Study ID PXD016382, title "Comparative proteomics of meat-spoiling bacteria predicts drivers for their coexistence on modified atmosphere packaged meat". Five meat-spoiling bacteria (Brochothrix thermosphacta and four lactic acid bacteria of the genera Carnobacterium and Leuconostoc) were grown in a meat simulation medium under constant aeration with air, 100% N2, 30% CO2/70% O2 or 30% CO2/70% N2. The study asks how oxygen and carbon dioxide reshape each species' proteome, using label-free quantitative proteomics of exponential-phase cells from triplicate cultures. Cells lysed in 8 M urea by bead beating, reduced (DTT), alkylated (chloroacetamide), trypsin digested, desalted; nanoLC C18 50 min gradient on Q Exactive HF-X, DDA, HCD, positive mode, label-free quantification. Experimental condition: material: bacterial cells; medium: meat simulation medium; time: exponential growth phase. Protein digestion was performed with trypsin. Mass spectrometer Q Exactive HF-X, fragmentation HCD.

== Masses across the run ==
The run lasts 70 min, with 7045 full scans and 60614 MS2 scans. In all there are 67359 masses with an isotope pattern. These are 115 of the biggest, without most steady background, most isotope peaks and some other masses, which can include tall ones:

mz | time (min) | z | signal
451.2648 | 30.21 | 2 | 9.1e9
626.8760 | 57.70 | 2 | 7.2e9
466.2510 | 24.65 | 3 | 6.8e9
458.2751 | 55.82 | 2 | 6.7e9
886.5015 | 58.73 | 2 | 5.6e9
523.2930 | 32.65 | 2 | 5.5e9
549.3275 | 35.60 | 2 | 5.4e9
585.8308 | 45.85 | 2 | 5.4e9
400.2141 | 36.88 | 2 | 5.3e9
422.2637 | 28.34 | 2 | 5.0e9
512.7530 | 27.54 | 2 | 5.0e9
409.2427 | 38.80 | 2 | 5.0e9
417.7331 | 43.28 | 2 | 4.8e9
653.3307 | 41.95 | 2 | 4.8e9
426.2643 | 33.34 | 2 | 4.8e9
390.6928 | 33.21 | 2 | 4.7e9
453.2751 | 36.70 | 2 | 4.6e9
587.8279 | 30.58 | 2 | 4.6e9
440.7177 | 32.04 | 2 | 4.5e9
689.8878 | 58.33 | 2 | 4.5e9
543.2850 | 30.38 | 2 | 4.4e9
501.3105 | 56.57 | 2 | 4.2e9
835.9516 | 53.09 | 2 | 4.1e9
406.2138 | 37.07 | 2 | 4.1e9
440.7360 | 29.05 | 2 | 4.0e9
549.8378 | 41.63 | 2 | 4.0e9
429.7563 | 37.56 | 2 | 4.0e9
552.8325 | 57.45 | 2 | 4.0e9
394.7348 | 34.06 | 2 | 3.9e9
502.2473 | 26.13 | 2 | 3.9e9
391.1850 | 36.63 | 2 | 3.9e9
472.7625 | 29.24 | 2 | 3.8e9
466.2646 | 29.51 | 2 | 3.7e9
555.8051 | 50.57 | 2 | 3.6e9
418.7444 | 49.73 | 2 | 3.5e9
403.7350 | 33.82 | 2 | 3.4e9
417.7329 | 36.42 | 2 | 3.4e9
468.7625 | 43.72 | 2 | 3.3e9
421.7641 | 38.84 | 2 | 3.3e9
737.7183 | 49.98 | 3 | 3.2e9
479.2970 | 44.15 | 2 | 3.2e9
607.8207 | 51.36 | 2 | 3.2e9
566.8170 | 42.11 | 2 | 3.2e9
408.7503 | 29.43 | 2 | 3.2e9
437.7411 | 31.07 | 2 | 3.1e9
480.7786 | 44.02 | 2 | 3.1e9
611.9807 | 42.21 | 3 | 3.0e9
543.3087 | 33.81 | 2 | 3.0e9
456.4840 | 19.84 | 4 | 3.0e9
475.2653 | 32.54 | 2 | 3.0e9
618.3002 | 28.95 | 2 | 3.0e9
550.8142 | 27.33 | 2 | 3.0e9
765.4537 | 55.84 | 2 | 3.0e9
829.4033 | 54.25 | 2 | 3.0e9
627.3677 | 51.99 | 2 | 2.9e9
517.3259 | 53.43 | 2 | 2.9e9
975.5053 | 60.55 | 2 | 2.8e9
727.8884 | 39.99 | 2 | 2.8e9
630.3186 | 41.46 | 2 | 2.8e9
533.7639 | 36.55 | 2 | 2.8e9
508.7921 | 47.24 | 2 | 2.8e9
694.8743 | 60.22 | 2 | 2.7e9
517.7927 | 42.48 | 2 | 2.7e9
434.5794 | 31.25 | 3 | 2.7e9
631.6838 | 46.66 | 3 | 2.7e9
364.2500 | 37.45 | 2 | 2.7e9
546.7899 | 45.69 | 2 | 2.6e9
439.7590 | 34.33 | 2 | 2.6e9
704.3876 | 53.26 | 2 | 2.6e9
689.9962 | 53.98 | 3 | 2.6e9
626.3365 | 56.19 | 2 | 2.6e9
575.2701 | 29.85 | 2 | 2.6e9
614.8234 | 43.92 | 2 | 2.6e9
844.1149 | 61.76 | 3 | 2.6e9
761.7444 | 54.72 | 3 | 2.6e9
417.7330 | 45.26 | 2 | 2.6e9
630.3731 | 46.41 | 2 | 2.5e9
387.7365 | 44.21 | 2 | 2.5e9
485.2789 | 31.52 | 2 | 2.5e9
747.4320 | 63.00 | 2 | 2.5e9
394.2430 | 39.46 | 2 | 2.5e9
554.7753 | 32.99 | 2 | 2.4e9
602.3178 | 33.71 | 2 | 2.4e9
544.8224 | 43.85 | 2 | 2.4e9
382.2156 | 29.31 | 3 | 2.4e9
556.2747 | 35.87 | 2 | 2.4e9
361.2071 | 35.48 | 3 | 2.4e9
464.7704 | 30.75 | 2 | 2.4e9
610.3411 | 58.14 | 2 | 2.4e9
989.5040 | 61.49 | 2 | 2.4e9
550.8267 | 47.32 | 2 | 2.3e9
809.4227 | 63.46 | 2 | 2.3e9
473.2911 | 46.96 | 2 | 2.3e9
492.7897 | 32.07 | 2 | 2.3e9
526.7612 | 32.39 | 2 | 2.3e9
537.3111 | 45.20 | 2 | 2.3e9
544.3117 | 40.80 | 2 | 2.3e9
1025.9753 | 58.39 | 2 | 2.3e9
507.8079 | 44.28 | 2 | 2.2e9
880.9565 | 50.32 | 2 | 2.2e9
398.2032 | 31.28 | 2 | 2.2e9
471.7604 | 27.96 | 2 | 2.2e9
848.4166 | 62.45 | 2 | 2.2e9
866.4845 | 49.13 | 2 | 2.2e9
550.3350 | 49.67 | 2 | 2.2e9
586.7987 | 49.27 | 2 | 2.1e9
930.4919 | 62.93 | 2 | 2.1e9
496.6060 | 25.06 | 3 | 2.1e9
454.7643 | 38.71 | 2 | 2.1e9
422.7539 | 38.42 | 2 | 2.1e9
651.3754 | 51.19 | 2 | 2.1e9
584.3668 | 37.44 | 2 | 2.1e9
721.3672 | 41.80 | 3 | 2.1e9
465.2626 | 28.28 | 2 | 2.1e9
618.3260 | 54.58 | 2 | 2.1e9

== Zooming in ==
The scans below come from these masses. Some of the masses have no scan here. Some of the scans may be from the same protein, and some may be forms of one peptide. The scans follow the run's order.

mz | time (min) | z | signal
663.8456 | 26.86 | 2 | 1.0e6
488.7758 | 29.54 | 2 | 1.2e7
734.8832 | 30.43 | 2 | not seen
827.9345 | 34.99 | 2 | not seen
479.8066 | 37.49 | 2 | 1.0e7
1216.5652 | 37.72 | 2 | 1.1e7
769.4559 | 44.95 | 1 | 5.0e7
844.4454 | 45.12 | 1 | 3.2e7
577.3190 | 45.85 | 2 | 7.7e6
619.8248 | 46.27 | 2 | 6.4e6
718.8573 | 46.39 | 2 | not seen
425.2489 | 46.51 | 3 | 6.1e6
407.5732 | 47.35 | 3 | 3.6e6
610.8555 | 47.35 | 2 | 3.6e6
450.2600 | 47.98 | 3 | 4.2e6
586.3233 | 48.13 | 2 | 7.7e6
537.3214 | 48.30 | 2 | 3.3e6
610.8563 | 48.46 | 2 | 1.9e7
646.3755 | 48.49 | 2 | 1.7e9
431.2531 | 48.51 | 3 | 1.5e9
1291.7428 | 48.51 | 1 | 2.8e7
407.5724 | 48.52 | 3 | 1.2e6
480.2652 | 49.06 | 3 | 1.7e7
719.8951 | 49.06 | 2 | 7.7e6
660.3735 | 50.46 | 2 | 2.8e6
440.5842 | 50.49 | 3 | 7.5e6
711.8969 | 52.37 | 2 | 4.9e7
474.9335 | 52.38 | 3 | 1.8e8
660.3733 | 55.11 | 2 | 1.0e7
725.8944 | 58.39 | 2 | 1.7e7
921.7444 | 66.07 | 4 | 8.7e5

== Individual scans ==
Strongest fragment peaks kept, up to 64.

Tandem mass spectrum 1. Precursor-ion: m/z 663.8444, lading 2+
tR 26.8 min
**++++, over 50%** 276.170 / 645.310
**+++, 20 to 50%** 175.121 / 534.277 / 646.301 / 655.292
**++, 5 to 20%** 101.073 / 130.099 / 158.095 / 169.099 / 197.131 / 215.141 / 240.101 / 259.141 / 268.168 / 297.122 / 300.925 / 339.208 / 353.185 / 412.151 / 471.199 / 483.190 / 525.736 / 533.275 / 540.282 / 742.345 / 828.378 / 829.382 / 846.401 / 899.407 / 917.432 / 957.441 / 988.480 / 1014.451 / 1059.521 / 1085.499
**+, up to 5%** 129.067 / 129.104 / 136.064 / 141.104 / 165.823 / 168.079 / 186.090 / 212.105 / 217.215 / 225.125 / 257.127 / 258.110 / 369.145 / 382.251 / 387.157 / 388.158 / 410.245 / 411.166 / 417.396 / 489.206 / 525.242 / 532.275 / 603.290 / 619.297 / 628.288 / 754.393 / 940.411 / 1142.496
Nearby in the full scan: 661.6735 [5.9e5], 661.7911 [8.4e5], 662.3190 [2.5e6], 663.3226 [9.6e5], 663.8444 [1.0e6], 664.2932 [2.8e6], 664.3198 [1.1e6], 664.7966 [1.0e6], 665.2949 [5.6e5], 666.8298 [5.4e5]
Identified fragments:
mz,ion
532.275,y6
846.401,y10
917.432,y11 +A
988.480,y12 +A
1059.521,y13 +A
169.099,b2 +AP
268.168,b3 +V
339.208,b4 +A
410.245,b5 +A
129.104,y1-H2O
828.378,y10-H2O
829.382,y10-NH3
141.104,a2
382.251,a5
Call: APVAAAGAADGGAAEK
Assignment confidence: 0.65
Also possible: n/a
Protein: Large ribosomal subunit protein bL12 (rplL, A0A9Q3SVM8), if the peptide is right

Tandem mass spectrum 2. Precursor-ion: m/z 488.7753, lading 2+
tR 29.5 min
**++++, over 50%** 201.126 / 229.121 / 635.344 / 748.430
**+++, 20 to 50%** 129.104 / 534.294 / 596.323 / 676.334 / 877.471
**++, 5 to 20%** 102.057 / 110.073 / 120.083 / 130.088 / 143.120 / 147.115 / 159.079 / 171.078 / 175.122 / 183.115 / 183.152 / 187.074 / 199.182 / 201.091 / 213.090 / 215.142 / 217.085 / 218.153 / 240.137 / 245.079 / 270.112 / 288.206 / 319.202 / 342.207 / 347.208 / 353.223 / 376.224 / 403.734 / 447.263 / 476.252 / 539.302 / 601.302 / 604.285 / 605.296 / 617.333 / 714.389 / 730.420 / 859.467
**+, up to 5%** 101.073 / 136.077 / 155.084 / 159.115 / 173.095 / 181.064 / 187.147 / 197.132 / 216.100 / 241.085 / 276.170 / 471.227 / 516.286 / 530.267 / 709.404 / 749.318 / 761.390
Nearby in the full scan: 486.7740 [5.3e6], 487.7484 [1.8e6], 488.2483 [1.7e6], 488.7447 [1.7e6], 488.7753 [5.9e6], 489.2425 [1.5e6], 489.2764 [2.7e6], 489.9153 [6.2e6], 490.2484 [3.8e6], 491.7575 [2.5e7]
Identified fragments:
mz,ion
147.115,y1 +K
218.153,y2 +A
319.202,y3 +T
376.224,y4 +G
447.263,y5 +A
534.294,y6 +S
635.344,y7 +T
748.430,y8 +L
877.471,y9 +E
229.121,b2 +VE
342.207,b3 +L
129.104,y1-H2O
130.088,y1-NH3
516.286,y6-H2O
617.333,y7-H2O
730.420,y8-H2O
859.467,y9-H2O
201.126,a2
155.084,internal TA-H2O
159.079,internal SA
173.095,internal TA
187.147,internal LT-CO
197.132,internal LT-H2O
215.142,internal LT
216.100,internal SAG
102.057,immonium E
Call: VELTSAGTAK
Assignment confidence: 0.99
Also possible: n/a
Protein: Large ribosomal subunit protein bL12 (rplL, A0A9Q3SVM8)

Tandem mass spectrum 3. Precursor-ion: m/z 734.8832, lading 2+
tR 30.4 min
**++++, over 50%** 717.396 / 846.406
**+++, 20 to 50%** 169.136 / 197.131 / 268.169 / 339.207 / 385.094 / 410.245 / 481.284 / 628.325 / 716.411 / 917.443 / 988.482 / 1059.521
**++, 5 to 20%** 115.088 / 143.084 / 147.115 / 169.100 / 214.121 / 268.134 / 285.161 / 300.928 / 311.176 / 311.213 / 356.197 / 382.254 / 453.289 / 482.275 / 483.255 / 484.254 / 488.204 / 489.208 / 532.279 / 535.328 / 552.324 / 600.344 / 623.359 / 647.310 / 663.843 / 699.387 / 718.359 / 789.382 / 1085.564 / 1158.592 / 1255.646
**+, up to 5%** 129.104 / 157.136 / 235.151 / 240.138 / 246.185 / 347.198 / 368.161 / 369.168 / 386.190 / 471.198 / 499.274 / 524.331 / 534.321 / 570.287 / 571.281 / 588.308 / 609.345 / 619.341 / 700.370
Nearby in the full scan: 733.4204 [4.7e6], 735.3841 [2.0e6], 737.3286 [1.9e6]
Identified fragments:
mz,ion
147.115,y1 +K
347.198,y3 +AE
532.279,y6 +GGA
647.310,y7 +D
789.382,y9 +AA
846.406,y10 +G
917.443,y11 +A
988.482,y12 +A
1059.521,y13 +A
1158.592,y14 +V
1255.646,y15 +P
628.325,y15 2+
663.843,y16 2+ +A
143.084,b2 +AA
214.121,b3 +A
311.176,b4 +P
410.245,b5 +V
481.284,b6 +A
552.324,b7 +A
623.359,b8 +A
129.104,y1-H2O
386.190,y9-H2O 2+
571.281,y14-NH3 2+
115.088,a2
453.289,a6
169.100,internal AP
169.136,internal PV-CO
197.131,internal PV
240.138,internal AAP
268.169,internal APV
339.207,internal AAPV
Call: AAAPVAAAGAADGGAAEK
Assignment confidence: 0.99
Also possible: n/a
Protein: Large ribosomal subunit protein bL12 (rplL, A0A9Q3SVM8)

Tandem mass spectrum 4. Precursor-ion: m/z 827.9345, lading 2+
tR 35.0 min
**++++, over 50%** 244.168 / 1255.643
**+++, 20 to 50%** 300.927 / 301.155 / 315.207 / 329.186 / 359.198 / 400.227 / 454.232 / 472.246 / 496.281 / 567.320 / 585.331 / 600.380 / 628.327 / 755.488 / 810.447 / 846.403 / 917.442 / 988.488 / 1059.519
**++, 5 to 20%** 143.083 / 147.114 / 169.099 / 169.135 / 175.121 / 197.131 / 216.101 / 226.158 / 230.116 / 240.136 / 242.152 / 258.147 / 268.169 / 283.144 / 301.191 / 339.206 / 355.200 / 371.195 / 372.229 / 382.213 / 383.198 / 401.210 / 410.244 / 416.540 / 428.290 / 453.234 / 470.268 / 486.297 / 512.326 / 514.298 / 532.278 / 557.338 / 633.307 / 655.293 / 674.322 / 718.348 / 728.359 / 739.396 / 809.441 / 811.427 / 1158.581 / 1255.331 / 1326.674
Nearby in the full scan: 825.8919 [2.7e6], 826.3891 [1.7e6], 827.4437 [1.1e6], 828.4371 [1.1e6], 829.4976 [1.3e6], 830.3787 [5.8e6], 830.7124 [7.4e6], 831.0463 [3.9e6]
Compared with scan 3, the neutral mass is about 186.10 Da heavier. Shared peaks include that scan's y6, y10, y11, y12, y13, y14, y15 and y15 2+. Moved by the same mass: that scan's b2 to 329.186 (b4 here), b3 to 400.227 (b5 here).
Identified fragments:
mz,ion
147.114,y1 +K
532.278,y6
718.348,y8 +AD
846.403,y10 +GA
917.442,y11 +A
988.488,y12 +A
1059.519,y13 +A
1158.581,y14 +V
1255.643,y15 +P
628.327,y15 2+
1326.674,y16 +A
258.147,b3 +VSA
329.186,b4 +A
400.227,b5 +A
401.210,y4-NH3
169.099,b2-H2O
240.136,b3-H2O
382.213,b5-H2O
301.191,a4
372.229,a5
230.116,internal SAA
242.152,internal VAA
268.169,internal APV
301.155,internal SAAA
339.206,internal AAPV
410.244,internal PVAAA
Call: VSAAAPVAAAGAADGGAAEK
Assignment confidence: 0.99
Also possible: n/a
Protein: Large ribosomal subunit protein bL12 (rplL, A0A9Q3SVM8)

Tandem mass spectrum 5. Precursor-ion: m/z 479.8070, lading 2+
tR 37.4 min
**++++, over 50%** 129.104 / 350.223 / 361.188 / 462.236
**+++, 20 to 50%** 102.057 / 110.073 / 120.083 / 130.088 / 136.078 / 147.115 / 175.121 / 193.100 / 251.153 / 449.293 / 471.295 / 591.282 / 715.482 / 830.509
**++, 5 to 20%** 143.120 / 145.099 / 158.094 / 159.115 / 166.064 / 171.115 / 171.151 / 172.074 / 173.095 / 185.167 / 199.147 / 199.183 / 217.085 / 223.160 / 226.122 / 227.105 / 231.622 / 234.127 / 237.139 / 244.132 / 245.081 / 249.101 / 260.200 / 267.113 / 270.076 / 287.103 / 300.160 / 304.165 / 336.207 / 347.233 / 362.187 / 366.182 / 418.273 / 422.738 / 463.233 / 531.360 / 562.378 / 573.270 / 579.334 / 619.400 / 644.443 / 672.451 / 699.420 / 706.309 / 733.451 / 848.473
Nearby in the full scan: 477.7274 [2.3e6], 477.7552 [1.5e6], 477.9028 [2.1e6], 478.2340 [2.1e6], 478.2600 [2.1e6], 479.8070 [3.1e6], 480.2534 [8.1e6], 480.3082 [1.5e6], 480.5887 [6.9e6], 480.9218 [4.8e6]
Identified fragments:
mz,ion
147.115,y1 +K
260.200,y2 +L
347.233,y3 +S
418.273,y4 +A
531.360,y5 +I
644.443,y6 +I
715.482,y7 +A
830.509,y8 +D
244.132,b2 +KD
699.420,b7
129.104,y1-H2O
130.088,y1-NH3
226.122,b2-H2O
227.105,b2-NH3
471.295,precursor-NH3 2+
Call: KDAIIASLK
Assignment confidence: 0.99
Also possible: n/a
Protein: Large ribosomal subunit protein bL12 (rplL, A0A9Q3SVM8)

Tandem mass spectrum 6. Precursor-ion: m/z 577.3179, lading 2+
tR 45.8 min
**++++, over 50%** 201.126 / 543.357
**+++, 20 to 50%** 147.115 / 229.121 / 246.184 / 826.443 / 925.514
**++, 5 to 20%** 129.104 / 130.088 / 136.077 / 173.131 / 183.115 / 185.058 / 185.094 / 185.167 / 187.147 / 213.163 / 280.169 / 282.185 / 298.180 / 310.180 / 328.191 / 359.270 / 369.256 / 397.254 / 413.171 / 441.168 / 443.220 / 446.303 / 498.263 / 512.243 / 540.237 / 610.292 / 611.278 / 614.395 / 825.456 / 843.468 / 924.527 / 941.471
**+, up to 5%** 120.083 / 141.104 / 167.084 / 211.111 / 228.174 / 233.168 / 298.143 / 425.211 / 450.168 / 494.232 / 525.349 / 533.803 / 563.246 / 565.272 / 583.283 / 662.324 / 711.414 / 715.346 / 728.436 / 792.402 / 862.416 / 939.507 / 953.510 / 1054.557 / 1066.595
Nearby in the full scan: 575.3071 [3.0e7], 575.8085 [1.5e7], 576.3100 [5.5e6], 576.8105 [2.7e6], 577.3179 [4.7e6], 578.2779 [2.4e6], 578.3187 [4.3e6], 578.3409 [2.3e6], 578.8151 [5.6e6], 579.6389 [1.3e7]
Identified fragments:
mz,ion
147.115,y1 +K
246.184,y2 +V
359.270,y3 +I
446.303,y4 +S
543.357,y5 +P
614.395,y6 +A
711.414,y7 +N[Ammonia-loss]
826.443,y8 +D
925.514,y9 +V
229.121,b2 +DL
328.191,b3 +V
443.220,b4 +D
540.237,b5 +N[Ammonia-loss]
611.278,b6 +A
129.104,y1-H2O
130.088,y1-NH3
228.174,y2-H2O
525.349,y5-H2O
211.111,b2-H2O
310.180,b3-H2O
425.211,b4-H2O
201.126,a2
512.243,a5
583.283,a6
167.084,internal PS-H2O
185.094,internal PS
185.167,internal LV-CO
213.163,internal LV
280.169,internal PSI-H2O
298.180,internal PSI
Call: DLVDN[Ammonia-loss]APSIVK
Assignment confidence: 0.75
Also possible: n/a
Protein: Large ribosomal subunit protein bL12 (rplL, A0A9Q3SVM8), if the peptide is right

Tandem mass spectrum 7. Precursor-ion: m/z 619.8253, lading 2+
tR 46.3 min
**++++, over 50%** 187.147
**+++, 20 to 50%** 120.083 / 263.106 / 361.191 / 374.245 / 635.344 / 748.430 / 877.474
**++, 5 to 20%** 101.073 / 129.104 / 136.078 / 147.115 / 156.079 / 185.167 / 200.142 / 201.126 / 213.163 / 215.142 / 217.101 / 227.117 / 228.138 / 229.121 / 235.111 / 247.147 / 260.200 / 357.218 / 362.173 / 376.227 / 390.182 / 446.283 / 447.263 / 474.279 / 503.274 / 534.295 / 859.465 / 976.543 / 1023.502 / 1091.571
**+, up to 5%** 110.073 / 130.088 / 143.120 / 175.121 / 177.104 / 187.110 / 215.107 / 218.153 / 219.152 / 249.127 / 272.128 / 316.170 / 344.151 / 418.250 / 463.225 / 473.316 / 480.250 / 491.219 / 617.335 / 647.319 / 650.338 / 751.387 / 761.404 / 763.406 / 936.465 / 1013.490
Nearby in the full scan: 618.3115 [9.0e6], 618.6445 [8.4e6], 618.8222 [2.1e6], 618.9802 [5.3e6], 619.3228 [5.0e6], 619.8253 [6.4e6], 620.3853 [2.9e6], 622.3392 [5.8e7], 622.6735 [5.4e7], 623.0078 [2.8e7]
Against scan 2, the neutral mass is about 262.10 Da heavier. Shared peaks include that scan's y1, y2, y4, y5, y6, y7, y8 and y9. Shifted by that mass: that scan's b2 to 491.219 (b4 here).
Identified fragments:
mz,ion
147.115,y1 +K
218.153,y2 +A
376.227,y4 +GT
447.263,y5 +A
534.295,y6 +S
635.344,y7 +T
748.430,y8 +L
877.474,y9 +E
976.543,y10 +V
1091.571,y11 +D
263.106,b2 +FD
362.173,b3 +V
491.219,b4 +E
129.104,y1-H2O
130.088,y1-NH3
200.142,y2-H2O
201.126,y2-NH3
617.335,y7-H2O
859.465,y9-H2O
235.111,a2
463.225,a4
187.110,internal DV-CO
187.147,internal LT-CO
215.107,internal DV
215.142,internal LT
229.121,internal VE
344.151,internal DVE
120.083,immonium F
Call: FDVELTSAGTAK
Assignment confidence: 0.99
Also possible: n/a
Protein: Large ribosomal subunit protein bL12 (rplL, A0A9Q3SVM8)

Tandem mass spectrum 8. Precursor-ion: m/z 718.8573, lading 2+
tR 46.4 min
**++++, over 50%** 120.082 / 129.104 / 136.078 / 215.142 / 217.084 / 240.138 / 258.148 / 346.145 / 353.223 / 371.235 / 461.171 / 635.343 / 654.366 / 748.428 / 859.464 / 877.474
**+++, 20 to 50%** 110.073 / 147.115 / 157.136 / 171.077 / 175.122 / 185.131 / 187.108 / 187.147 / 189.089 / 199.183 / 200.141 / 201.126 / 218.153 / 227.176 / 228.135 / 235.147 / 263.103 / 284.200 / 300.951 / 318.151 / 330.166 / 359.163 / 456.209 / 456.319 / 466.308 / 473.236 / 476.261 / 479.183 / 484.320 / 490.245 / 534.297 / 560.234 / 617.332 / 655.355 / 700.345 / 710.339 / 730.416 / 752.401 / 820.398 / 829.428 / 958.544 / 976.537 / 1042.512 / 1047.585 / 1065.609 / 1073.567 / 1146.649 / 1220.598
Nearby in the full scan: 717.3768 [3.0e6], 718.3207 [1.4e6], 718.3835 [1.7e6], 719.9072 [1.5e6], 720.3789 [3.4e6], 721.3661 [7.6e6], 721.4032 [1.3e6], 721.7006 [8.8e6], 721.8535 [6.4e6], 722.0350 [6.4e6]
Compared with scan 7, this peptide measures about 198.06 Da heavier. The peaks in common include that scan's y1, y2, y6, y7, y8, y9 and y10. Moved by the same mass: that scan's b2 to 461.171 (b4 here).
Identified fragments:
mz,ion
147.115,y1 +K
218.153,y2 +A
534.297,y6
635.343,y7 +T
748.428,y8 +L
877.474,y9 +E
976.537,y10 +V
1073.567,y11 +D[Dehydrated]
217.084,b2 +TD
461.171,b4 +FD[Dehydrated]
129.104,y1-H2O
200.141,y2-H2O
201.126,y2-NH3
617.332,y7-H2O
730.416,y8-H2O
859.464,y9-H2O
346.145,b3-H2O
189.089,a2
710.339,precursor-NH3 2+
120.082,immonium F
Call: TDFD[Dehydrated]VELTSAGTAK
Assignment confidence: 0.75
Also possible: TDFDVE[Dehydrated]LTSAGTAK (0.10)
Protein: Large ribosomal subunit protein bL12 (rplL, A0A9Q3SVM8)

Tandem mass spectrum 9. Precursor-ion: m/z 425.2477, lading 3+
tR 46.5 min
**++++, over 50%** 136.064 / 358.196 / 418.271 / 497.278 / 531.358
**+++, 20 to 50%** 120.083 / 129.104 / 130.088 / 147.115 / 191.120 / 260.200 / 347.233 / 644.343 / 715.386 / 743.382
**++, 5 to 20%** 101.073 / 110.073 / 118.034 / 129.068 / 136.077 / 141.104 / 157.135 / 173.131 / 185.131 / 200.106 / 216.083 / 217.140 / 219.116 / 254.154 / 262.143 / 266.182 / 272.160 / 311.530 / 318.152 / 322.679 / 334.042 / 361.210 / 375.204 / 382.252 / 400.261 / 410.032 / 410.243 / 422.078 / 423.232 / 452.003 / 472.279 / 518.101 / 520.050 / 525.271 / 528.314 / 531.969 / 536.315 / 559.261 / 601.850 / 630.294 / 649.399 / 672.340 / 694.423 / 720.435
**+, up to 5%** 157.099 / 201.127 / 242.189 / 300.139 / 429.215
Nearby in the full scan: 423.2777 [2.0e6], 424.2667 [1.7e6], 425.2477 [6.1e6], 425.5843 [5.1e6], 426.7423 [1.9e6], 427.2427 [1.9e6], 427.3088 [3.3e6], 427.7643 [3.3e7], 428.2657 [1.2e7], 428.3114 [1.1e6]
Identified fragments:
mz,ion
147.115,y1 +K
260.200,y2 +L
347.233,y3 +S
418.271,y4 +A
531.358,y5 +I
266.182,y5 2+
528.314,y10 2+
601.850,y11 2+ +F
219.116,b2 +AF
559.261,b5 +D[Dehydrated]KD
630.294,b6 +A
743.382,b7 +I
129.104,y1-H2O
130.088,y1-NH3
242.189,y2-H2O
400.261,y4-H2O
201.127,y4-NH3 2+
191.120,a2
715.386,a7
157.135,internal AI-CO
185.131,internal AI
120.083,immonium F
Call: AFD[Dehydrated]KDAIIASLK
Assignment confidence: 0.45
Also possible: AFDKD[Dehydrated]AIIASLK (0.45)
Protein: Large ribosomal subunit protein bL12 (rplL, A0A9Q3SVM8)

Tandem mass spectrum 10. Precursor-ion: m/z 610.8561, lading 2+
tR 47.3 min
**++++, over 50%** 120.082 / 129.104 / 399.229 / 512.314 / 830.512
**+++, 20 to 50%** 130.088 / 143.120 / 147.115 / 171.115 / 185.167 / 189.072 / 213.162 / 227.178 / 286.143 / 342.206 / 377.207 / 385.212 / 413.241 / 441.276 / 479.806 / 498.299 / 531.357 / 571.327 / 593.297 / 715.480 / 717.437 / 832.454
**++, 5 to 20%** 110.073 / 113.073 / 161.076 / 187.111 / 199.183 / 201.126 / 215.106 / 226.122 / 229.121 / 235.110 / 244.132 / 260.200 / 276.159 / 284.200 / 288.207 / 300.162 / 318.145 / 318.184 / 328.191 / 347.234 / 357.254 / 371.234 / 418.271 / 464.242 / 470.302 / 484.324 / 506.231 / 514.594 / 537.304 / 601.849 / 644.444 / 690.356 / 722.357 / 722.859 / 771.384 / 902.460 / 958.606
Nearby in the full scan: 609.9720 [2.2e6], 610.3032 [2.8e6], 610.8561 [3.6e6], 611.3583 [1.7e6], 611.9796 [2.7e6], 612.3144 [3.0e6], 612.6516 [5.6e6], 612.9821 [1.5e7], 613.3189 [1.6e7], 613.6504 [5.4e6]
Compared with scan 5, this peptide measures about 262.10 Da heavier. Recurring here: that scan's y1, y2, y3, y4, y5, y6, y7 and y8. Moved by the same mass: scan 5's b2 to 506.231 (b4 here).
Identified fragments:
mz,ion
147.115,y1 +K
260.200,y2 +L
347.234,y3 +S
418.271,y4 +A
531.357,y5 +I
644.444,y6 +I
715.480,y7 +A
830.512,y8 +D
958.606,y9 +K
479.806,y9 2+
506.231,b4
690.356,b6 +AI
129.104,y1-H2O
130.088,y1-NH3
235.110,a2
601.849,precursor-H2O 2+
300.162,internal DAI
120.082,immonium F
Call: FDKDAIIASLK
Assignment confidence: 0.99
Also possible: n/a
Protein: Large ribosomal subunit protein bL12 (rplL, A0A9Q3SVM8)

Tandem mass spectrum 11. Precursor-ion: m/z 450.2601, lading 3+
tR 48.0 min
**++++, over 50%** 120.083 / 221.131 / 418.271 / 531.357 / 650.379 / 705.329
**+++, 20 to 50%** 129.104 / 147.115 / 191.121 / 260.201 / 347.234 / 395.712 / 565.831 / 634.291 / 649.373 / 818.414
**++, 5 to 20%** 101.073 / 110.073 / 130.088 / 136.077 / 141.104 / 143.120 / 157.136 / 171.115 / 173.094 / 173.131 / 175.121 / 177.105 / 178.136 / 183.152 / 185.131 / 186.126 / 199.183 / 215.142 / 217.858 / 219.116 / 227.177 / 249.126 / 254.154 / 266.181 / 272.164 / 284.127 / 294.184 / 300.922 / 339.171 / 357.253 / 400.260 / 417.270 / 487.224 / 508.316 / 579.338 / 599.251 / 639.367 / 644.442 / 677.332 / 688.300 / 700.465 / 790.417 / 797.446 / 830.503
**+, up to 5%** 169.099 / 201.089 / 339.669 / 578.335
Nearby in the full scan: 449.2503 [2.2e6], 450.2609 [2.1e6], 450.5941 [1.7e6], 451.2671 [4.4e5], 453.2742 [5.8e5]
Compared with scan 10, the neutral mass is about 128.06 Da heavier. The peaks in common include that scan's y1, y2, y3, y4, y5, y6 and y8. Shifted by that mass: scan 10's b4 to 634.291 (b5 here), b6 to 818.414 (b7 here).
Identified fragments:
mz,ion
147.115,y1 +K
260.201,y2 +L
347.234,y3 +S
418.271,y4 +A
531.357,y5 +I
266.181,y5 2+
644.442,y6 +I
830.503,y8 +DA
508.316,y9 2+ +K[Carbamidomethyl]
565.831,y10 2+ +D
639.367,y11 2+ +F
219.116,b2 +AF
634.291,b5 +DK[Carbamidomethyl]D
705.329,b6 +A
818.414,b7 +I
129.104,y1-H2O
130.088,y1-NH3
400.260,y4-H2O
688.300,b6-NH3
191.121,a2
677.332,a6
790.417,a7
157.136,internal AI-CO
185.131,internal AI
199.183,internal II-CO
227.177,internal II
254.154,internal IAS-H2O
272.164,internal IAS
487.224,internal DK[Carbamidomethyl]DA
120.083,immonium F
Call: AFDK[Carbamidomethyl]DAIIASLK
Assignment confidence: 0.75
Also possible: AFDKD[Carbamidomethyl]AIIASLK (0.10); AFD[Carbamidomethyl]KDAIIASLK (0.05)
Protein: Large ribosomal subunit protein bL12 (rplL, A0A9Q3SVM8)

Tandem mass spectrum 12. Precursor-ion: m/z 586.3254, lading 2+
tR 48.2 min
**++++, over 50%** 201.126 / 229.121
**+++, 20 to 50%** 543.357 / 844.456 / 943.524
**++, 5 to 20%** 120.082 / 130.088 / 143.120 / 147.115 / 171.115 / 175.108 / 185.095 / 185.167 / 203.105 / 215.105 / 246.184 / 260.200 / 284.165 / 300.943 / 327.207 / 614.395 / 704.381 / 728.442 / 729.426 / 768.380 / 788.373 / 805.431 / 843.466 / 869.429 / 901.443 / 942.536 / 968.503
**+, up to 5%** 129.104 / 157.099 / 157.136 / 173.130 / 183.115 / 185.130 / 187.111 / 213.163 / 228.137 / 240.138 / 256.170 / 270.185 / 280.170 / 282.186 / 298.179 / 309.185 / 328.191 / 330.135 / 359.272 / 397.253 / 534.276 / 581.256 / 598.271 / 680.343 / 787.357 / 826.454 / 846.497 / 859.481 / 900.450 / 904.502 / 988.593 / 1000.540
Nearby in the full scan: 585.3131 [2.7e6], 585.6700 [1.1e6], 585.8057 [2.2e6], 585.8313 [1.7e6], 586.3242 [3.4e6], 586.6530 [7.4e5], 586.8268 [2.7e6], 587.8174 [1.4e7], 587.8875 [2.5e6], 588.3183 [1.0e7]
Identified fragments:
mz,ion
147.115,y1 +K
246.184,y2 +V
359.272,y3 +I
543.357,y5 +PS
614.395,y6 +A
729.426,y7 +N[Deamidated]
844.456,y8 +D
943.524,y9 +V
229.121,b2 +DL
328.191,b3 +V
129.104,y1-H2O
130.088,y1-NH3
201.126,a2
157.099,internal PS-CO
185.095,internal PS
185.167,internal LV-CO
187.111,internal VD-CO
213.163,internal LV
215.105,internal VD
280.170,internal PSI-H2O
298.179,internal PSI
330.135,internal VDN[Deamidated]
397.253,internal PSIV
Call: DLVDN[Deamidated]APSIVK
Assignment confidence: 0.98
Also possible: n/a
Protein: Large ribosomal subunit protein bL12 (rplL, A0A9Q3SVM8)

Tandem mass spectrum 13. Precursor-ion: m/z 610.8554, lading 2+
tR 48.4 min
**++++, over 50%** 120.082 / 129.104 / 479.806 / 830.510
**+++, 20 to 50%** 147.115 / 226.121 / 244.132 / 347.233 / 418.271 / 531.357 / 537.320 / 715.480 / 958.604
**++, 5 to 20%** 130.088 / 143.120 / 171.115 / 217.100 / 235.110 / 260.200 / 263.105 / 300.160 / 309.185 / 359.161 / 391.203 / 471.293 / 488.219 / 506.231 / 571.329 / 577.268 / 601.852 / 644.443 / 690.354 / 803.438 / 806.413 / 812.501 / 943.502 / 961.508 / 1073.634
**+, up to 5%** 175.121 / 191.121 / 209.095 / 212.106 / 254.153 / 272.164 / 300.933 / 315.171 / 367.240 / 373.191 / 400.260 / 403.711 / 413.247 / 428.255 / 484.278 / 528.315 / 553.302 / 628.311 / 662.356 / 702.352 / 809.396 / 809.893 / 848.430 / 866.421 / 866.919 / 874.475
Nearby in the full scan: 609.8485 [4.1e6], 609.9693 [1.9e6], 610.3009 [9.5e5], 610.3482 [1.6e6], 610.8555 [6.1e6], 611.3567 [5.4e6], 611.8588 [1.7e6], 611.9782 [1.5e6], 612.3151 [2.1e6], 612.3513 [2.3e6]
The same precursor as scan 10. Recurring here: that scan's y3, y4, y5, y6, y7, y8, y9 and y9 2+.
Identified fragments:
mz,ion
147.115,y1 +K
260.200,y2 +L
347.233,y3 +S
418.271,y4 +A
531.357,y5 +I
644.443,y6 +I
715.480,y7 +A
830.510,y8 +D
958.604,y9 +K
479.806,y9 2+
1073.634,y10 +D
537.320,y10 2+
263.105,b2 +FD
391.203,b3 +K
506.231,b4 +D
577.268,b5 +A
690.354,b6 +I
803.438,b7 +I
874.475,b8 +A
961.508,b9 +S
129.104,y1-H2O
130.088,y1-NH3
400.260,y4-H2O
812.501,y8-H2O
471.293,y9-NH3 2+
528.315,y10-H2O 2+
373.191,b3-H2O
488.219,b4-H2O
943.502,b9-H2O
235.110,a2
662.356,a6
601.852,precursor-H2O 2+
244.132,internal DK
254.153,internal IAS-H2O
272.164,internal IAS
300.160,internal DAI
315.171,internal KDA
359.161,internal DKD
413.247,internal DAII
428.255,internal KDAI
120.082,immonium F
Call: FDKDAIIASLK
Assignment confidence: 0.99
Also possible: n/a
Protein: Large ribosomal subunit protein bL12 (rplL, A0A9Q3SVM8)

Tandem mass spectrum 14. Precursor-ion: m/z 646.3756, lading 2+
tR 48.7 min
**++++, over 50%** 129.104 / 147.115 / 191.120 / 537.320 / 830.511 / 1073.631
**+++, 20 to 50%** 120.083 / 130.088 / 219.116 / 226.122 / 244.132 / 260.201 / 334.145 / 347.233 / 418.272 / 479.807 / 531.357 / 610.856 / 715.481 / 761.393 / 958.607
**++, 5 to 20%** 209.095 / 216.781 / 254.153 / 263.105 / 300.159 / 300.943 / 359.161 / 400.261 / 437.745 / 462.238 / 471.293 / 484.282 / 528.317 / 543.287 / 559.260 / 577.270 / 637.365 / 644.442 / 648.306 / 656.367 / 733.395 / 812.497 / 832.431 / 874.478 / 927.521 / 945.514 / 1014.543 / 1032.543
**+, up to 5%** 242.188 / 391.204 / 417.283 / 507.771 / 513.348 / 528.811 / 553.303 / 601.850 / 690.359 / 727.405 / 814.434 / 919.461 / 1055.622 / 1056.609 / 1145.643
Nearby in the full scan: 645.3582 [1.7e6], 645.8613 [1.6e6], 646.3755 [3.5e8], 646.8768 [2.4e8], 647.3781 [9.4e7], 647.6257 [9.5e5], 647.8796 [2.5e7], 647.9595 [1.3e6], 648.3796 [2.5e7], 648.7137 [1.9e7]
Against scan 10, this peptide measures about 71.04 Da heavier. The peaks in common include that scan's y3, y4, y5, y6, y7, y8, y9 and y9 2+. Shifted by that mass: that scan's b4 to 577.270 (b5 here), b6 to 761.393 (b7 here).
Identified fragments:
mz,ion
147.115,y1 +K
260.201,y2 +L
347.233,y3 +S
418.272,y4 +A
531.357,y5 +I
644.442,y6 +I
715.481,y7 +A
830.511,y8 +D
958.607,y9 +K
479.807,y9 2+
1073.631,y10 +D
537.320,y10 2+
610.856,y11 2+ +F
219.116,b2 +AF
334.145,b3 +D
462.238,b4 +K
577.270,b5 +D
648.306,b6 +A
761.393,b7 +I
874.478,b8 +I
437.745,b8 2+
945.514,b9 +A
1032.543,b10 +S
1145.643,b11 +L
129.104,y1-H2O
130.088,y1-NH3
242.188,y2-H2O
400.261,y4-H2O
513.348,y5-H2O
812.497,y8-H2O
471.293,y9-NH3 2+
1055.622,y10-H2O
1056.609,y10-NH3
528.317,y10-H2O 2+
528.811,y10-NH3 2+
601.850,y11-H2O 2+
559.260,b5-H2O
1014.543,b10-H2O
507.771,b10-H2O 2+
191.120,a2
733.395,a7
637.365,precursor-H2O 2+
244.132,internal DK
263.105,internal FD
300.159,internal DAI
359.161,internal DKD
391.204,internal FDK
120.083,immonium F
Call: AFDKDAIIASLK
Assignment confidence: 0.99
Also possible: n/a
Protein: Large ribosomal subunit protein bL12 (rplL, A0A9Q3SVM8)

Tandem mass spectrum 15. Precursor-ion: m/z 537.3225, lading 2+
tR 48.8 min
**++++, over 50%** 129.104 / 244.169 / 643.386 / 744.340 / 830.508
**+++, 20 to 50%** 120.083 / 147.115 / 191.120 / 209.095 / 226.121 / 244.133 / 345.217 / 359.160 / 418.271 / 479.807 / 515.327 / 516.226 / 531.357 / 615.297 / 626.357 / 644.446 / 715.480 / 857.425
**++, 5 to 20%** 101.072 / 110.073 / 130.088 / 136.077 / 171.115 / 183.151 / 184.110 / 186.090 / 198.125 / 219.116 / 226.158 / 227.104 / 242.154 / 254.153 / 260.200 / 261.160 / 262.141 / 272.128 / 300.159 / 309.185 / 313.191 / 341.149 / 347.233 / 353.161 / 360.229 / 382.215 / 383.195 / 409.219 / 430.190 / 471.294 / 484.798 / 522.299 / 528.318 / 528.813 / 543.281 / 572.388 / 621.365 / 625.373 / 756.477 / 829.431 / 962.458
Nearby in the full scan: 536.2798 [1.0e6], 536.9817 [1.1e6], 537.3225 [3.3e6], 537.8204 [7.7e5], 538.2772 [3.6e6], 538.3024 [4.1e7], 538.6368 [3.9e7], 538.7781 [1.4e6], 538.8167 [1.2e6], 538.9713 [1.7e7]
Against scan 5, this peptide measures about 115.03 Da heavier. The peaks in common include that scan's y1, y2, y3, y4, y5, y6, y7 and y8. Shifted by that mass: scan 5's b2 to 359.160 (b3 here).
Identified fragments:
mz,ion
147.115,y1 +K
260.200,y2 +L
347.233,y3 +S
418.271,y4 +A
531.357,y5 +I
644.446,y6 +I
715.480,y7 +A
830.508,y8 +D
479.807,y9 2+ +K
244.133,b2 +DK
359.160,b3 +D
543.281,b5 +AI
129.104,y1-H2O
130.088,y1-NH3
471.294,y9-NH3 2+
226.121,b2-H2O
227.104,b2-NH3
341.149,b3-H2O
528.318,precursor-H2O 2+
300.159,internal DAI
Call: DKDAIIASLK
Assignment confidence: 0.99
Also possible: n/a
Protein: Large ribosomal subunit protein bL12 (rplL, A0A9Q3SVM8)

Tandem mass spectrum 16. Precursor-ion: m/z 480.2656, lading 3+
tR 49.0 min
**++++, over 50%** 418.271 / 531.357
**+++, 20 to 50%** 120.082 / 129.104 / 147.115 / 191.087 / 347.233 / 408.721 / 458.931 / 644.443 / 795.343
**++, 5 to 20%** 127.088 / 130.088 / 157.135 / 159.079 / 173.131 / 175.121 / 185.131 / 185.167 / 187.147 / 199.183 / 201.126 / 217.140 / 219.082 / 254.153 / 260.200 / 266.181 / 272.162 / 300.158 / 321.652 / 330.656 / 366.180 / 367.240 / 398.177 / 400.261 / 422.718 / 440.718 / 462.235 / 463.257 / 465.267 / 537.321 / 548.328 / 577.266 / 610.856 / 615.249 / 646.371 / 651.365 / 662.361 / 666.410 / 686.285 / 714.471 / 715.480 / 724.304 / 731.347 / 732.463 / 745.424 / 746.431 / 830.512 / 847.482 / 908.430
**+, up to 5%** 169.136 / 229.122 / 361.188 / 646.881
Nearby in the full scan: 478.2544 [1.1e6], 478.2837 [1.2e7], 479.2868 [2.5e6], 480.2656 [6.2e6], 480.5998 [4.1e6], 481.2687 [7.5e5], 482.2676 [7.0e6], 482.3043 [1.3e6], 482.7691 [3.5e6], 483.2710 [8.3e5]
Against scan 14, this peptide measures about 147.04 Da heavier. Recurring here: that scan's y3, y4, y5, y6, y7, y8, y10 2+ and y11 2+. Shifted by that mass: scan 14's b5 to 724.304 (b6 here), b6 to 795.343 (b7 here), b7 to 908.430 (b8 here).
Identified fragments:
mz,ion
147.115,y1 +K
260.200,y2 +L
347.233,y3 +S
418.271,y4 +A
531.357,y5 +I
266.181,y5 2+
644.443,y6 +I
715.480,y7 +A
830.512,y8 +D
537.321,y10 2+ +DK
610.856,y11 2+ +F
646.371,y12 2+ +A
219.082,b2 +M[Oxidation]A
724.304,b6
795.343,b7 +A
398.177,b7 2+
908.430,b8 +I
129.104,y1-H2O
130.088,y1-NH3
400.261,y4-H2O
201.126,y4-NH3 2+
731.347,b7-CH4SO
191.087,a2
458.931,precursor-CH4SO 3+
157.135,internal AI-CO
159.079,internal AS
185.131,internal AI
254.153,internal IAS-H2O
272.162,internal IAS
300.158,internal DAI
120.082,immonium F
Call: M[Oxidation]AFDKDAIIASLK
Assignment confidence: 0.99
Also possible: n/a
Protein: Large ribosomal subunit protein bL12 (rplL, A0A9Q3SVM8)

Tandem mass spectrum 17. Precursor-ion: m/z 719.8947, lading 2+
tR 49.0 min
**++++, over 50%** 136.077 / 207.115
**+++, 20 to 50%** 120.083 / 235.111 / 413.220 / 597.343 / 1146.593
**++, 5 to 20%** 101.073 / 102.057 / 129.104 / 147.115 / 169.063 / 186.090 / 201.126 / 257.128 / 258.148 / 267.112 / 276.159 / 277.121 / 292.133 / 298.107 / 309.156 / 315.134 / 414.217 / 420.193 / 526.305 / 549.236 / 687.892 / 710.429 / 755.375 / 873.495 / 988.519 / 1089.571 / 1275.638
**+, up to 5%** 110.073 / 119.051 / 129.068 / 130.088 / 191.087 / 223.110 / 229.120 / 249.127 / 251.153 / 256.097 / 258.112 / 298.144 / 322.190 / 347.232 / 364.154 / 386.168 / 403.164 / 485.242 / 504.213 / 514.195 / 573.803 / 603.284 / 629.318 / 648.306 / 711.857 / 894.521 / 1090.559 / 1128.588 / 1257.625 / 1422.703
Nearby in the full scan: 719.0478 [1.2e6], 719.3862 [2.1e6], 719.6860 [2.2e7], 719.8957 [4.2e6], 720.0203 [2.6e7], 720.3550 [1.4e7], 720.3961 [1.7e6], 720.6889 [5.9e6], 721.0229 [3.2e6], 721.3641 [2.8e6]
Identified fragments:
mz,ion
147.115,y1 +K
347.232,y3 +SL
129.104,y1-H2O
130.088,y1-NH3
1275.638,b12-NH3
191.087,a2
120.083,immonium F
Call: M[Oxidation]AFDKDAIIASLK
Assignment confidence: 0.50
Also possible: n/a
Protein: Large ribosomal subunit protein bL12 (rplL, A0A9Q3SVM8), if the peptide is right

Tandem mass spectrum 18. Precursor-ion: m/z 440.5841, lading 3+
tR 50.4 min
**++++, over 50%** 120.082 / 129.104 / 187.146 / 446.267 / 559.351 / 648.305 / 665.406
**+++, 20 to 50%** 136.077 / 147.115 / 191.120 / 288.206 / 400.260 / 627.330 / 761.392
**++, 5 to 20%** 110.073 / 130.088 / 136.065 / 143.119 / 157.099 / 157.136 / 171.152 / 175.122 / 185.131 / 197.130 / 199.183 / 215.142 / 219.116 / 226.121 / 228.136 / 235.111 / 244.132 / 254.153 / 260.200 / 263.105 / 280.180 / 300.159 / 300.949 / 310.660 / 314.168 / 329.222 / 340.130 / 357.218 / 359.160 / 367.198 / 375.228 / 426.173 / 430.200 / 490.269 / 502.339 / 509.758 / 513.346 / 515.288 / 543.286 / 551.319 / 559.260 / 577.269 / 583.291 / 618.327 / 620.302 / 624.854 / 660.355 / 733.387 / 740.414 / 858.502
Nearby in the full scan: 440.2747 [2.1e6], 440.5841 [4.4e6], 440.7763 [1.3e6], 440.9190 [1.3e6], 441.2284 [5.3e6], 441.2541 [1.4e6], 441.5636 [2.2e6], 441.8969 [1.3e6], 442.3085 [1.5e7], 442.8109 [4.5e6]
Against scan 14, the neutral mass is about 27.99 Da heavier. Shared peaks include scan 14's b2, b5, b6, b7, y1 and y2. Shifted by that mass, divided by the ion's charge: scan 14's y3 to 375.228, y4 to 446.267, y5 to 559.351, y8 to 858.502, y10 2+ to 551.319.
Identified fragments:
mz,ion
147.115,y1 +K
260.200,y2 +L
375.228,y3 +S[Formyl]
446.267,y4 +A
559.351,y5 +I
280.180,y5 2+
858.502,y8 +DAI
551.319,y10 2+ +DK
624.854,y11 2+ +F
219.116,b2 +AF
577.269,b5 +DKD
648.305,b6 +A
761.392,b7 +I
129.104,y1-H2O
130.088,y1-NH3
357.218,y3-H2O
559.260,b5-H2O
191.120,a2
157.136,internal AI-CO
185.131,internal AI
235.111,internal FD-CO
244.132,internal DK
263.105,internal FD
300.159,internal DAI
359.160,internal DKD
430.200,internal DKDA
120.082,immonium F
Call: AFDKDAIIAS[Formyl]LK
Assignment confidence: 0.90
Also possible: n/a
Protein: Large ribosomal subunit protein bL12 (rplL, A0A9Q3SVM8)

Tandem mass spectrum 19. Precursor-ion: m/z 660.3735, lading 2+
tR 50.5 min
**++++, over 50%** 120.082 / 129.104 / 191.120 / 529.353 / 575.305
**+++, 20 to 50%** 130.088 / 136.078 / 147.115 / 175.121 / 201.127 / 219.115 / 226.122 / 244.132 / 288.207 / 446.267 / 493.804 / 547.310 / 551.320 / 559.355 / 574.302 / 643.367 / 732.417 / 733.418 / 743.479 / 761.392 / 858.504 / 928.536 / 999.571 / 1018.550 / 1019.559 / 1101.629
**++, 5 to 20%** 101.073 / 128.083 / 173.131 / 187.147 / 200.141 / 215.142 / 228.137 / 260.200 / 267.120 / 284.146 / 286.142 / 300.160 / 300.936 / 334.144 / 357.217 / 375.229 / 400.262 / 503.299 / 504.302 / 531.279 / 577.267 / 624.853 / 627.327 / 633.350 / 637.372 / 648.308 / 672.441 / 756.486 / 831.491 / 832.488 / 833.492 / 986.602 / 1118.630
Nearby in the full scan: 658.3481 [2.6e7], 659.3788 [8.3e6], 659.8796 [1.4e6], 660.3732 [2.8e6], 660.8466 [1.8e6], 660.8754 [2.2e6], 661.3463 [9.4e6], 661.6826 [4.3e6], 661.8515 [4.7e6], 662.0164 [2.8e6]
Same neutral mass as scan 18, at another charge and at about the same time. Recurring here: scan 18's y1, y2, y3, y4, y5, y8, y10 2+ and y11 2+.
Identified fragments:
mz,ion
147.115,y1 +K
260.200,y2 +L
375.229,y3 +S[Formyl]
446.267,y4 +A
559.355,y5 +I
672.441,y6 +I
743.479,y7 +A
858.504,y8 +D
986.602,y9 +K
493.804,y9 2+
1101.629,y10 +D
551.320,y10 2+
624.853,y11 2+ +F
219.115,b2 +AF
334.144,b3 +D
577.267,b5 +KD
648.308,b6 +A
761.392,b7 +I
129.104,y1-H2O
130.088,y1-NH3
357.217,y3-H2O
191.120,a2
300.160,internal DAI
120.082,immonium F
Call: AFDKDAIIAS[Formyl]LK
Assignment confidence: 0.90
Also possible: n/a
Protein: Large ribosomal subunit protein bL12 (rplL, A0A9Q3SVM8)

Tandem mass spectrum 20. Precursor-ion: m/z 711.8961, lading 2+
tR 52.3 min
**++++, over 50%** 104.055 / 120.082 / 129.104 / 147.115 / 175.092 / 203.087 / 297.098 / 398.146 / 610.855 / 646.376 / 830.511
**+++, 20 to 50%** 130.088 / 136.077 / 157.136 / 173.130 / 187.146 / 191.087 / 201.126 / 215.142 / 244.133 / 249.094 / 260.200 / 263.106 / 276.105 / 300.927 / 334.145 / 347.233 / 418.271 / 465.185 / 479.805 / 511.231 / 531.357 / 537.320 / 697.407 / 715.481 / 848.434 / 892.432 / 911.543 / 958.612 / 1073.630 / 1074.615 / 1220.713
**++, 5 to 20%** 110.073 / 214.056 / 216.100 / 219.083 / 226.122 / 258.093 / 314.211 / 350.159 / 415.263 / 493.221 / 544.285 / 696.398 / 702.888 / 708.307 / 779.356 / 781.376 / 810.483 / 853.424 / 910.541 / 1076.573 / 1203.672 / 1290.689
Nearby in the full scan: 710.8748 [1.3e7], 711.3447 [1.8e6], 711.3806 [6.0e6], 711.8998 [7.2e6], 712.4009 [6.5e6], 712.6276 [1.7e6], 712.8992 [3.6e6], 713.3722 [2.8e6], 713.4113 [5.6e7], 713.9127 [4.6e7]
Relative to scan 16, the neutral mass is about 16.00 Da lighter. Shared peaks include scan 16's y3, y4, y5, y7, y8, y10 2+, y11 2+ and y12 2+. Moved by the same mass: that scan's b2 to 203.087, b6 to 708.307, b7 to 779.356, b8 to 892.432.
Identified fragments:
mz,ion
147.115,y1 +K
260.200,y2 +L
347.233,y3 +S
418.271,y4 +A
531.357,y5 +I
715.481,y7 +AI
830.511,y8 +D
958.612,y9 +K
479.805,y9 2+
1073.630,y10 +D
537.320,y10 2+
1220.713,y11 +F
610.855,y11 2+
646.376,y12 2+ +A
203.087,b2 +MA
350.159,b3 +F
465.185,b4 +D
708.307,b6 +KD
779.356,b7 +A
892.432,b8 +I
129.104,y1-H2O
130.088,y1-NH3
314.211,y6-NH3 2+
1203.672,y11-NH3
175.092,a2
702.888,precursor-H2O 2+
173.130,internal SL-CO
201.126,internal SL
244.133,internal DK
263.106,internal FD
334.145,internal AFD
104.055,immonium M
120.082,immonium F
Call: MAFDKDAIIASLK
Assignment confidence: 0.99
Also possible: n/a
Protein: Large ribosomal subunit protein bL12 (rplL, A0A9Q3SVM8)

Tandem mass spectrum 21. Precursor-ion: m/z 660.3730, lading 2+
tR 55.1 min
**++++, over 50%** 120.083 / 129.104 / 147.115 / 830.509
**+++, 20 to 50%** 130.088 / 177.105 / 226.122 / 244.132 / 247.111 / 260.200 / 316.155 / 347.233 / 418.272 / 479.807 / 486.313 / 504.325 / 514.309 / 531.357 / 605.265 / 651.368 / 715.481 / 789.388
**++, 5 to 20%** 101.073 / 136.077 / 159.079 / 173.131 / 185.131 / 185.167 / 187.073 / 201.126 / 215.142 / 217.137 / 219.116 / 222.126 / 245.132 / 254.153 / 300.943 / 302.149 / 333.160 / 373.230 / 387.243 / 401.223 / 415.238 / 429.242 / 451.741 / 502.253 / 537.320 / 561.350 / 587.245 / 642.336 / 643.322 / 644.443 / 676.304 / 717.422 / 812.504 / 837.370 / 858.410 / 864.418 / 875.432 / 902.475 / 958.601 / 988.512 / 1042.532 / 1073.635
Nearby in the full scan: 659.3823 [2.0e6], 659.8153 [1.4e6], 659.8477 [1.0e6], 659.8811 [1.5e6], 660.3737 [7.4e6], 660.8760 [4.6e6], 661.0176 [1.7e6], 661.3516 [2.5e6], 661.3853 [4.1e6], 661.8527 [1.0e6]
Compared with scan 14, this peptide measures about 27.99 Da heavier. Recurring here: that scan's y5, y6, y7, y8, y9, y9 2+, y10 and y10 2+. Moved by the same mass: scan 14's b2 to 247.111, b5 to 605.265, b6 to 676.304, b7 to 789.388, b8 to 902.475.
Identified fragments:
mz,ion
147.115,y1 +K
260.200,y2 +L
347.233,y3 +S
418.272,y4 +A
531.357,y5 +I
644.443,y6 +I
715.481,y7 +A
830.509,y8 +D
958.601,y9 +K
479.807,y9 2+
1073.635,y10 +D
537.320,y10 2+
247.111,b2 +[Formyl]-AF
605.265,b5 +DKD
676.304,b6 +A
789.388,b7 +I
902.475,b8 +I
451.741,b8 2+
129.104,y1-H2O
130.088,y1-NH3
812.504,y8-H2O
1042.532,b10-H2O
219.116,a2
651.368,precursor-H2O 2+
159.079,internal AS
173.131,internal SL-CO
185.131,internal AI
187.073,internal DA
201.126,internal SL
244.132,internal DK
120.083,immonium F
Call: [Formyl]-AFDKDAIIASLK
Assignment confidence: 0.85
Also possible: n/a
Protein: Large ribosomal subunit protein bL12 (rplL, A0A9Q3SVM8)

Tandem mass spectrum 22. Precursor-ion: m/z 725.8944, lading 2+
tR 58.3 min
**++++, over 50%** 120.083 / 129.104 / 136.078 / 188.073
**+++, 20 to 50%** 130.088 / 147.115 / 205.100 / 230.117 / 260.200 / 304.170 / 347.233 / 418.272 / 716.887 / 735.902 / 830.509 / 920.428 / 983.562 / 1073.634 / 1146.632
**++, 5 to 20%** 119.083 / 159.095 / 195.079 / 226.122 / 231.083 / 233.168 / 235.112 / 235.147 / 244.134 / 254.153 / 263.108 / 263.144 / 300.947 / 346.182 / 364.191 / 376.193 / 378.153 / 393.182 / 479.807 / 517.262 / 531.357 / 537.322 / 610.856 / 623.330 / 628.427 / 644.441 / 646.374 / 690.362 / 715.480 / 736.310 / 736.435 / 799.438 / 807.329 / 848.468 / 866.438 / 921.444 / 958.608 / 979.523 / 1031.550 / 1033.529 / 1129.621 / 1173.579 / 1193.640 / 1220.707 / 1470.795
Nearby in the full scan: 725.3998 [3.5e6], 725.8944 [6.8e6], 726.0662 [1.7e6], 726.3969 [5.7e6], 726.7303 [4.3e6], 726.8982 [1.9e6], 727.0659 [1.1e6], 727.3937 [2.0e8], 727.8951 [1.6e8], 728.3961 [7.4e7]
Against scan 20, this peptide measures about 28.00 Da heavier. Shared peaks include scan 20's y8, y9, y9 2+, y10, y10 2+, y11, y11 2+ and y12 2+. Moved by the same mass: scan 20's b2 to 231.083, b3 to 378.153, b6 to 736.310, b8 to 920.428.
Identified fragments:
mz,ion
147.115,y1 +K
260.200,y2 +L
347.233,y3 +S
418.272,y4 +A
531.357,y5 +I
644.441,y6 +I
715.480,y7 +A
830.509,y8 +D
958.608,y9 +K
479.807,y9 2+
1073.634,y10 +D
537.322,y10 2+
1220.707,y11 +F
610.856,y11 2+
646.374,y12 2+ +A
231.083,b2 +[Formyl]-MA
378.153,b3 +F
736.310,b6 +DKD
920.428,b8 +AI
517.262,b9 2+ +I
129.104,y1-H2O
130.088,y1-NH3
1173.579,b11-H2O
716.887,precursor-H2O 2+
235.112,internal FD-CO
244.134,internal DK
263.108,internal FD
120.083,immonium F
Call: [Formyl]-MAFDKDAIIASLK
Assignment confidence: 0.90
Also possible: n/a
Protein: Large ribosomal subunit protein bL12 (rplL, A0A9Q3SVM8)

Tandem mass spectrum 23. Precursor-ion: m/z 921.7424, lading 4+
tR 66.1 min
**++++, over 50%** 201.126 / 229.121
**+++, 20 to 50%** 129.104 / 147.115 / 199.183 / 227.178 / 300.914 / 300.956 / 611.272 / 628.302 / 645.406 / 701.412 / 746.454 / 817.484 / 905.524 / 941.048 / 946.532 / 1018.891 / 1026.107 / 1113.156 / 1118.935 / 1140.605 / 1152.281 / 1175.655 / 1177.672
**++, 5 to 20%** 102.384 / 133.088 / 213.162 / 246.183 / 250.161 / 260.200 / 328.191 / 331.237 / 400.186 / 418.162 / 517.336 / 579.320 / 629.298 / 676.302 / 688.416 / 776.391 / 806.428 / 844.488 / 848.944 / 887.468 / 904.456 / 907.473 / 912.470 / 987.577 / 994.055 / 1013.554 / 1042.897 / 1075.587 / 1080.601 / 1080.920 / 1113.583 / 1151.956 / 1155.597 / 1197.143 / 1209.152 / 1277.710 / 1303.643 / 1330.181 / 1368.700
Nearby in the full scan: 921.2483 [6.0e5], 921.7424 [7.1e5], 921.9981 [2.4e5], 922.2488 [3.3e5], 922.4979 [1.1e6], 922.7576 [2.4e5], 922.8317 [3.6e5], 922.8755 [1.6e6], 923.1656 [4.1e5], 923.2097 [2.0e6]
Identified fragments:
mz,ion
147.115,y1 +K
260.200,y2 +L
331.237,y3 +A
517.336,y5 +SV
645.406,y7 +GA
746.454,y8 +T
817.484,y9 +A
946.532,y10 +E
994.055,y20 2+
1018.891,y30 3+
1080.601,y32 3+ +NA
1118.935,y33 3+ +D
1151.956,y34 3+ +V
229.121,b2 +DL
328.191,b3 +V
628.302,b6 +DNA
1197.143,b23 2+
1368.700,b26 2+ +ETL
129.104,y1-H2O
611.272,b6-NH3
907.473,b9-H2O
1303.643,b25-NH3 2+
201.126,a2
213.162,internal LV
400.186,internal VDNA
1152.281,y34 3+ isotope
Call: DLVDNAPSIVKEGLDEAAANELKETLEATGASVALK via the M+2 peak
Assignment confidence: 0.80
Also possible: DLVDNAPSIVKEGLDEAAAN[Deamidated]ELKETLEATGASVALK via the M+1 peak (0.10)
Protein: Large ribosomal subunit protein bL12 (rplL, A0A9Q3SVM8)

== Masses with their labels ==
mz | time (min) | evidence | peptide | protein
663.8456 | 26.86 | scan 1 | APVAAAGAADGGAAEK (uncertain) | rplL, if the peptide is right
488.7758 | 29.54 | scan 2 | VELTSAGTAK | rplL
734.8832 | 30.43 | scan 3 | AAAPVAAAGAADGGAAEK | rplL
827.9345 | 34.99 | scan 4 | VSAAAPVAAAGAADGGAAEK | rplL
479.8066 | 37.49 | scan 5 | KDAIIASLK | rplL
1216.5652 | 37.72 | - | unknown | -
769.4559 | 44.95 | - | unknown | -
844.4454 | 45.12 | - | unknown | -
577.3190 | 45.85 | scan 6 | DLVDN[Ammonia-loss]APSIVK (uncertain) | rplL, if the peptide is right
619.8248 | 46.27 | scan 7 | FDVELTSAGTAK | rplL
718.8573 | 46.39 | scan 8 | TDFD[Dehydrated]VELTSAGTAK (site uncertain) | rplL
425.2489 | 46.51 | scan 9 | AFD[Dehydrated]KDAIIASLK (site uncertain) | rplL
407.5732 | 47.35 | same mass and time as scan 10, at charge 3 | FDKDAIIASLK | rplL
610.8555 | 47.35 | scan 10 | FDKDAIIASLK | rplL
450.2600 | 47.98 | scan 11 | AFDK[Carbamidomethyl]DAIIASLK (site uncertain) | rplL
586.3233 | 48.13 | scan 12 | DLVDN[Deamidated]APSIVK | rplL
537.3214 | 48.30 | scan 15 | DKDAIIASLK | rplL
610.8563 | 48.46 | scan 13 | FDKDAIIASLK | rplL
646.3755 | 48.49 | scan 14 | AFDKDAIIASLK | rplL
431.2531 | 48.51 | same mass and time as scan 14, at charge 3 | AFDKDAIIASLK | rplL
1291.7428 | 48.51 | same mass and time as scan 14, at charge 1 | AFDKDAIIASLK | rplL
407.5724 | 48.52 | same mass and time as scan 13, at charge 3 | FDKDAIIASLK | rplL
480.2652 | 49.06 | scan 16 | M[Oxidation]AFDKDAIIASLK | rplL
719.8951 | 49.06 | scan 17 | M[Oxidation]AFDKDAIIASLK (only a guess) | rplL, if the peptide is right
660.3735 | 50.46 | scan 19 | AFDKDAIIAS[Formyl]LK | rplL
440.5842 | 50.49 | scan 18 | AFDKDAIIAS[Formyl]LK | rplL
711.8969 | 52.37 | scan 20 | MAFDKDAIIASLK | rplL
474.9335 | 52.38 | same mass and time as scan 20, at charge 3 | MAFDKDAIIASLK | rplL
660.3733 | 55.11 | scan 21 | [Formyl]-AFDKDAIIASLK | rplL
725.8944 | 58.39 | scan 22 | [Formyl]-MAFDKDAIIASLK | rplL
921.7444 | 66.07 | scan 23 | DLVDNAPSIVKEGLDEAAANELKETLEATGASVALK via the M+2 peak (uncertain) | rplL

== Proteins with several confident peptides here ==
- Scans 2, 3, 4, 5, 7, 8, 9, 10, 11, 12, 13, 14, 15, 16, 18, 19, 20, 21, 22 and 23: 12 peptides of Large ribosomal subunit protein bL12 (rplL, A0A9Q3SVM8). These scans cover residues 1-13, 33-66 and 86-121 of its 121 residues. Scans 1, 6 and 17 may belong here too.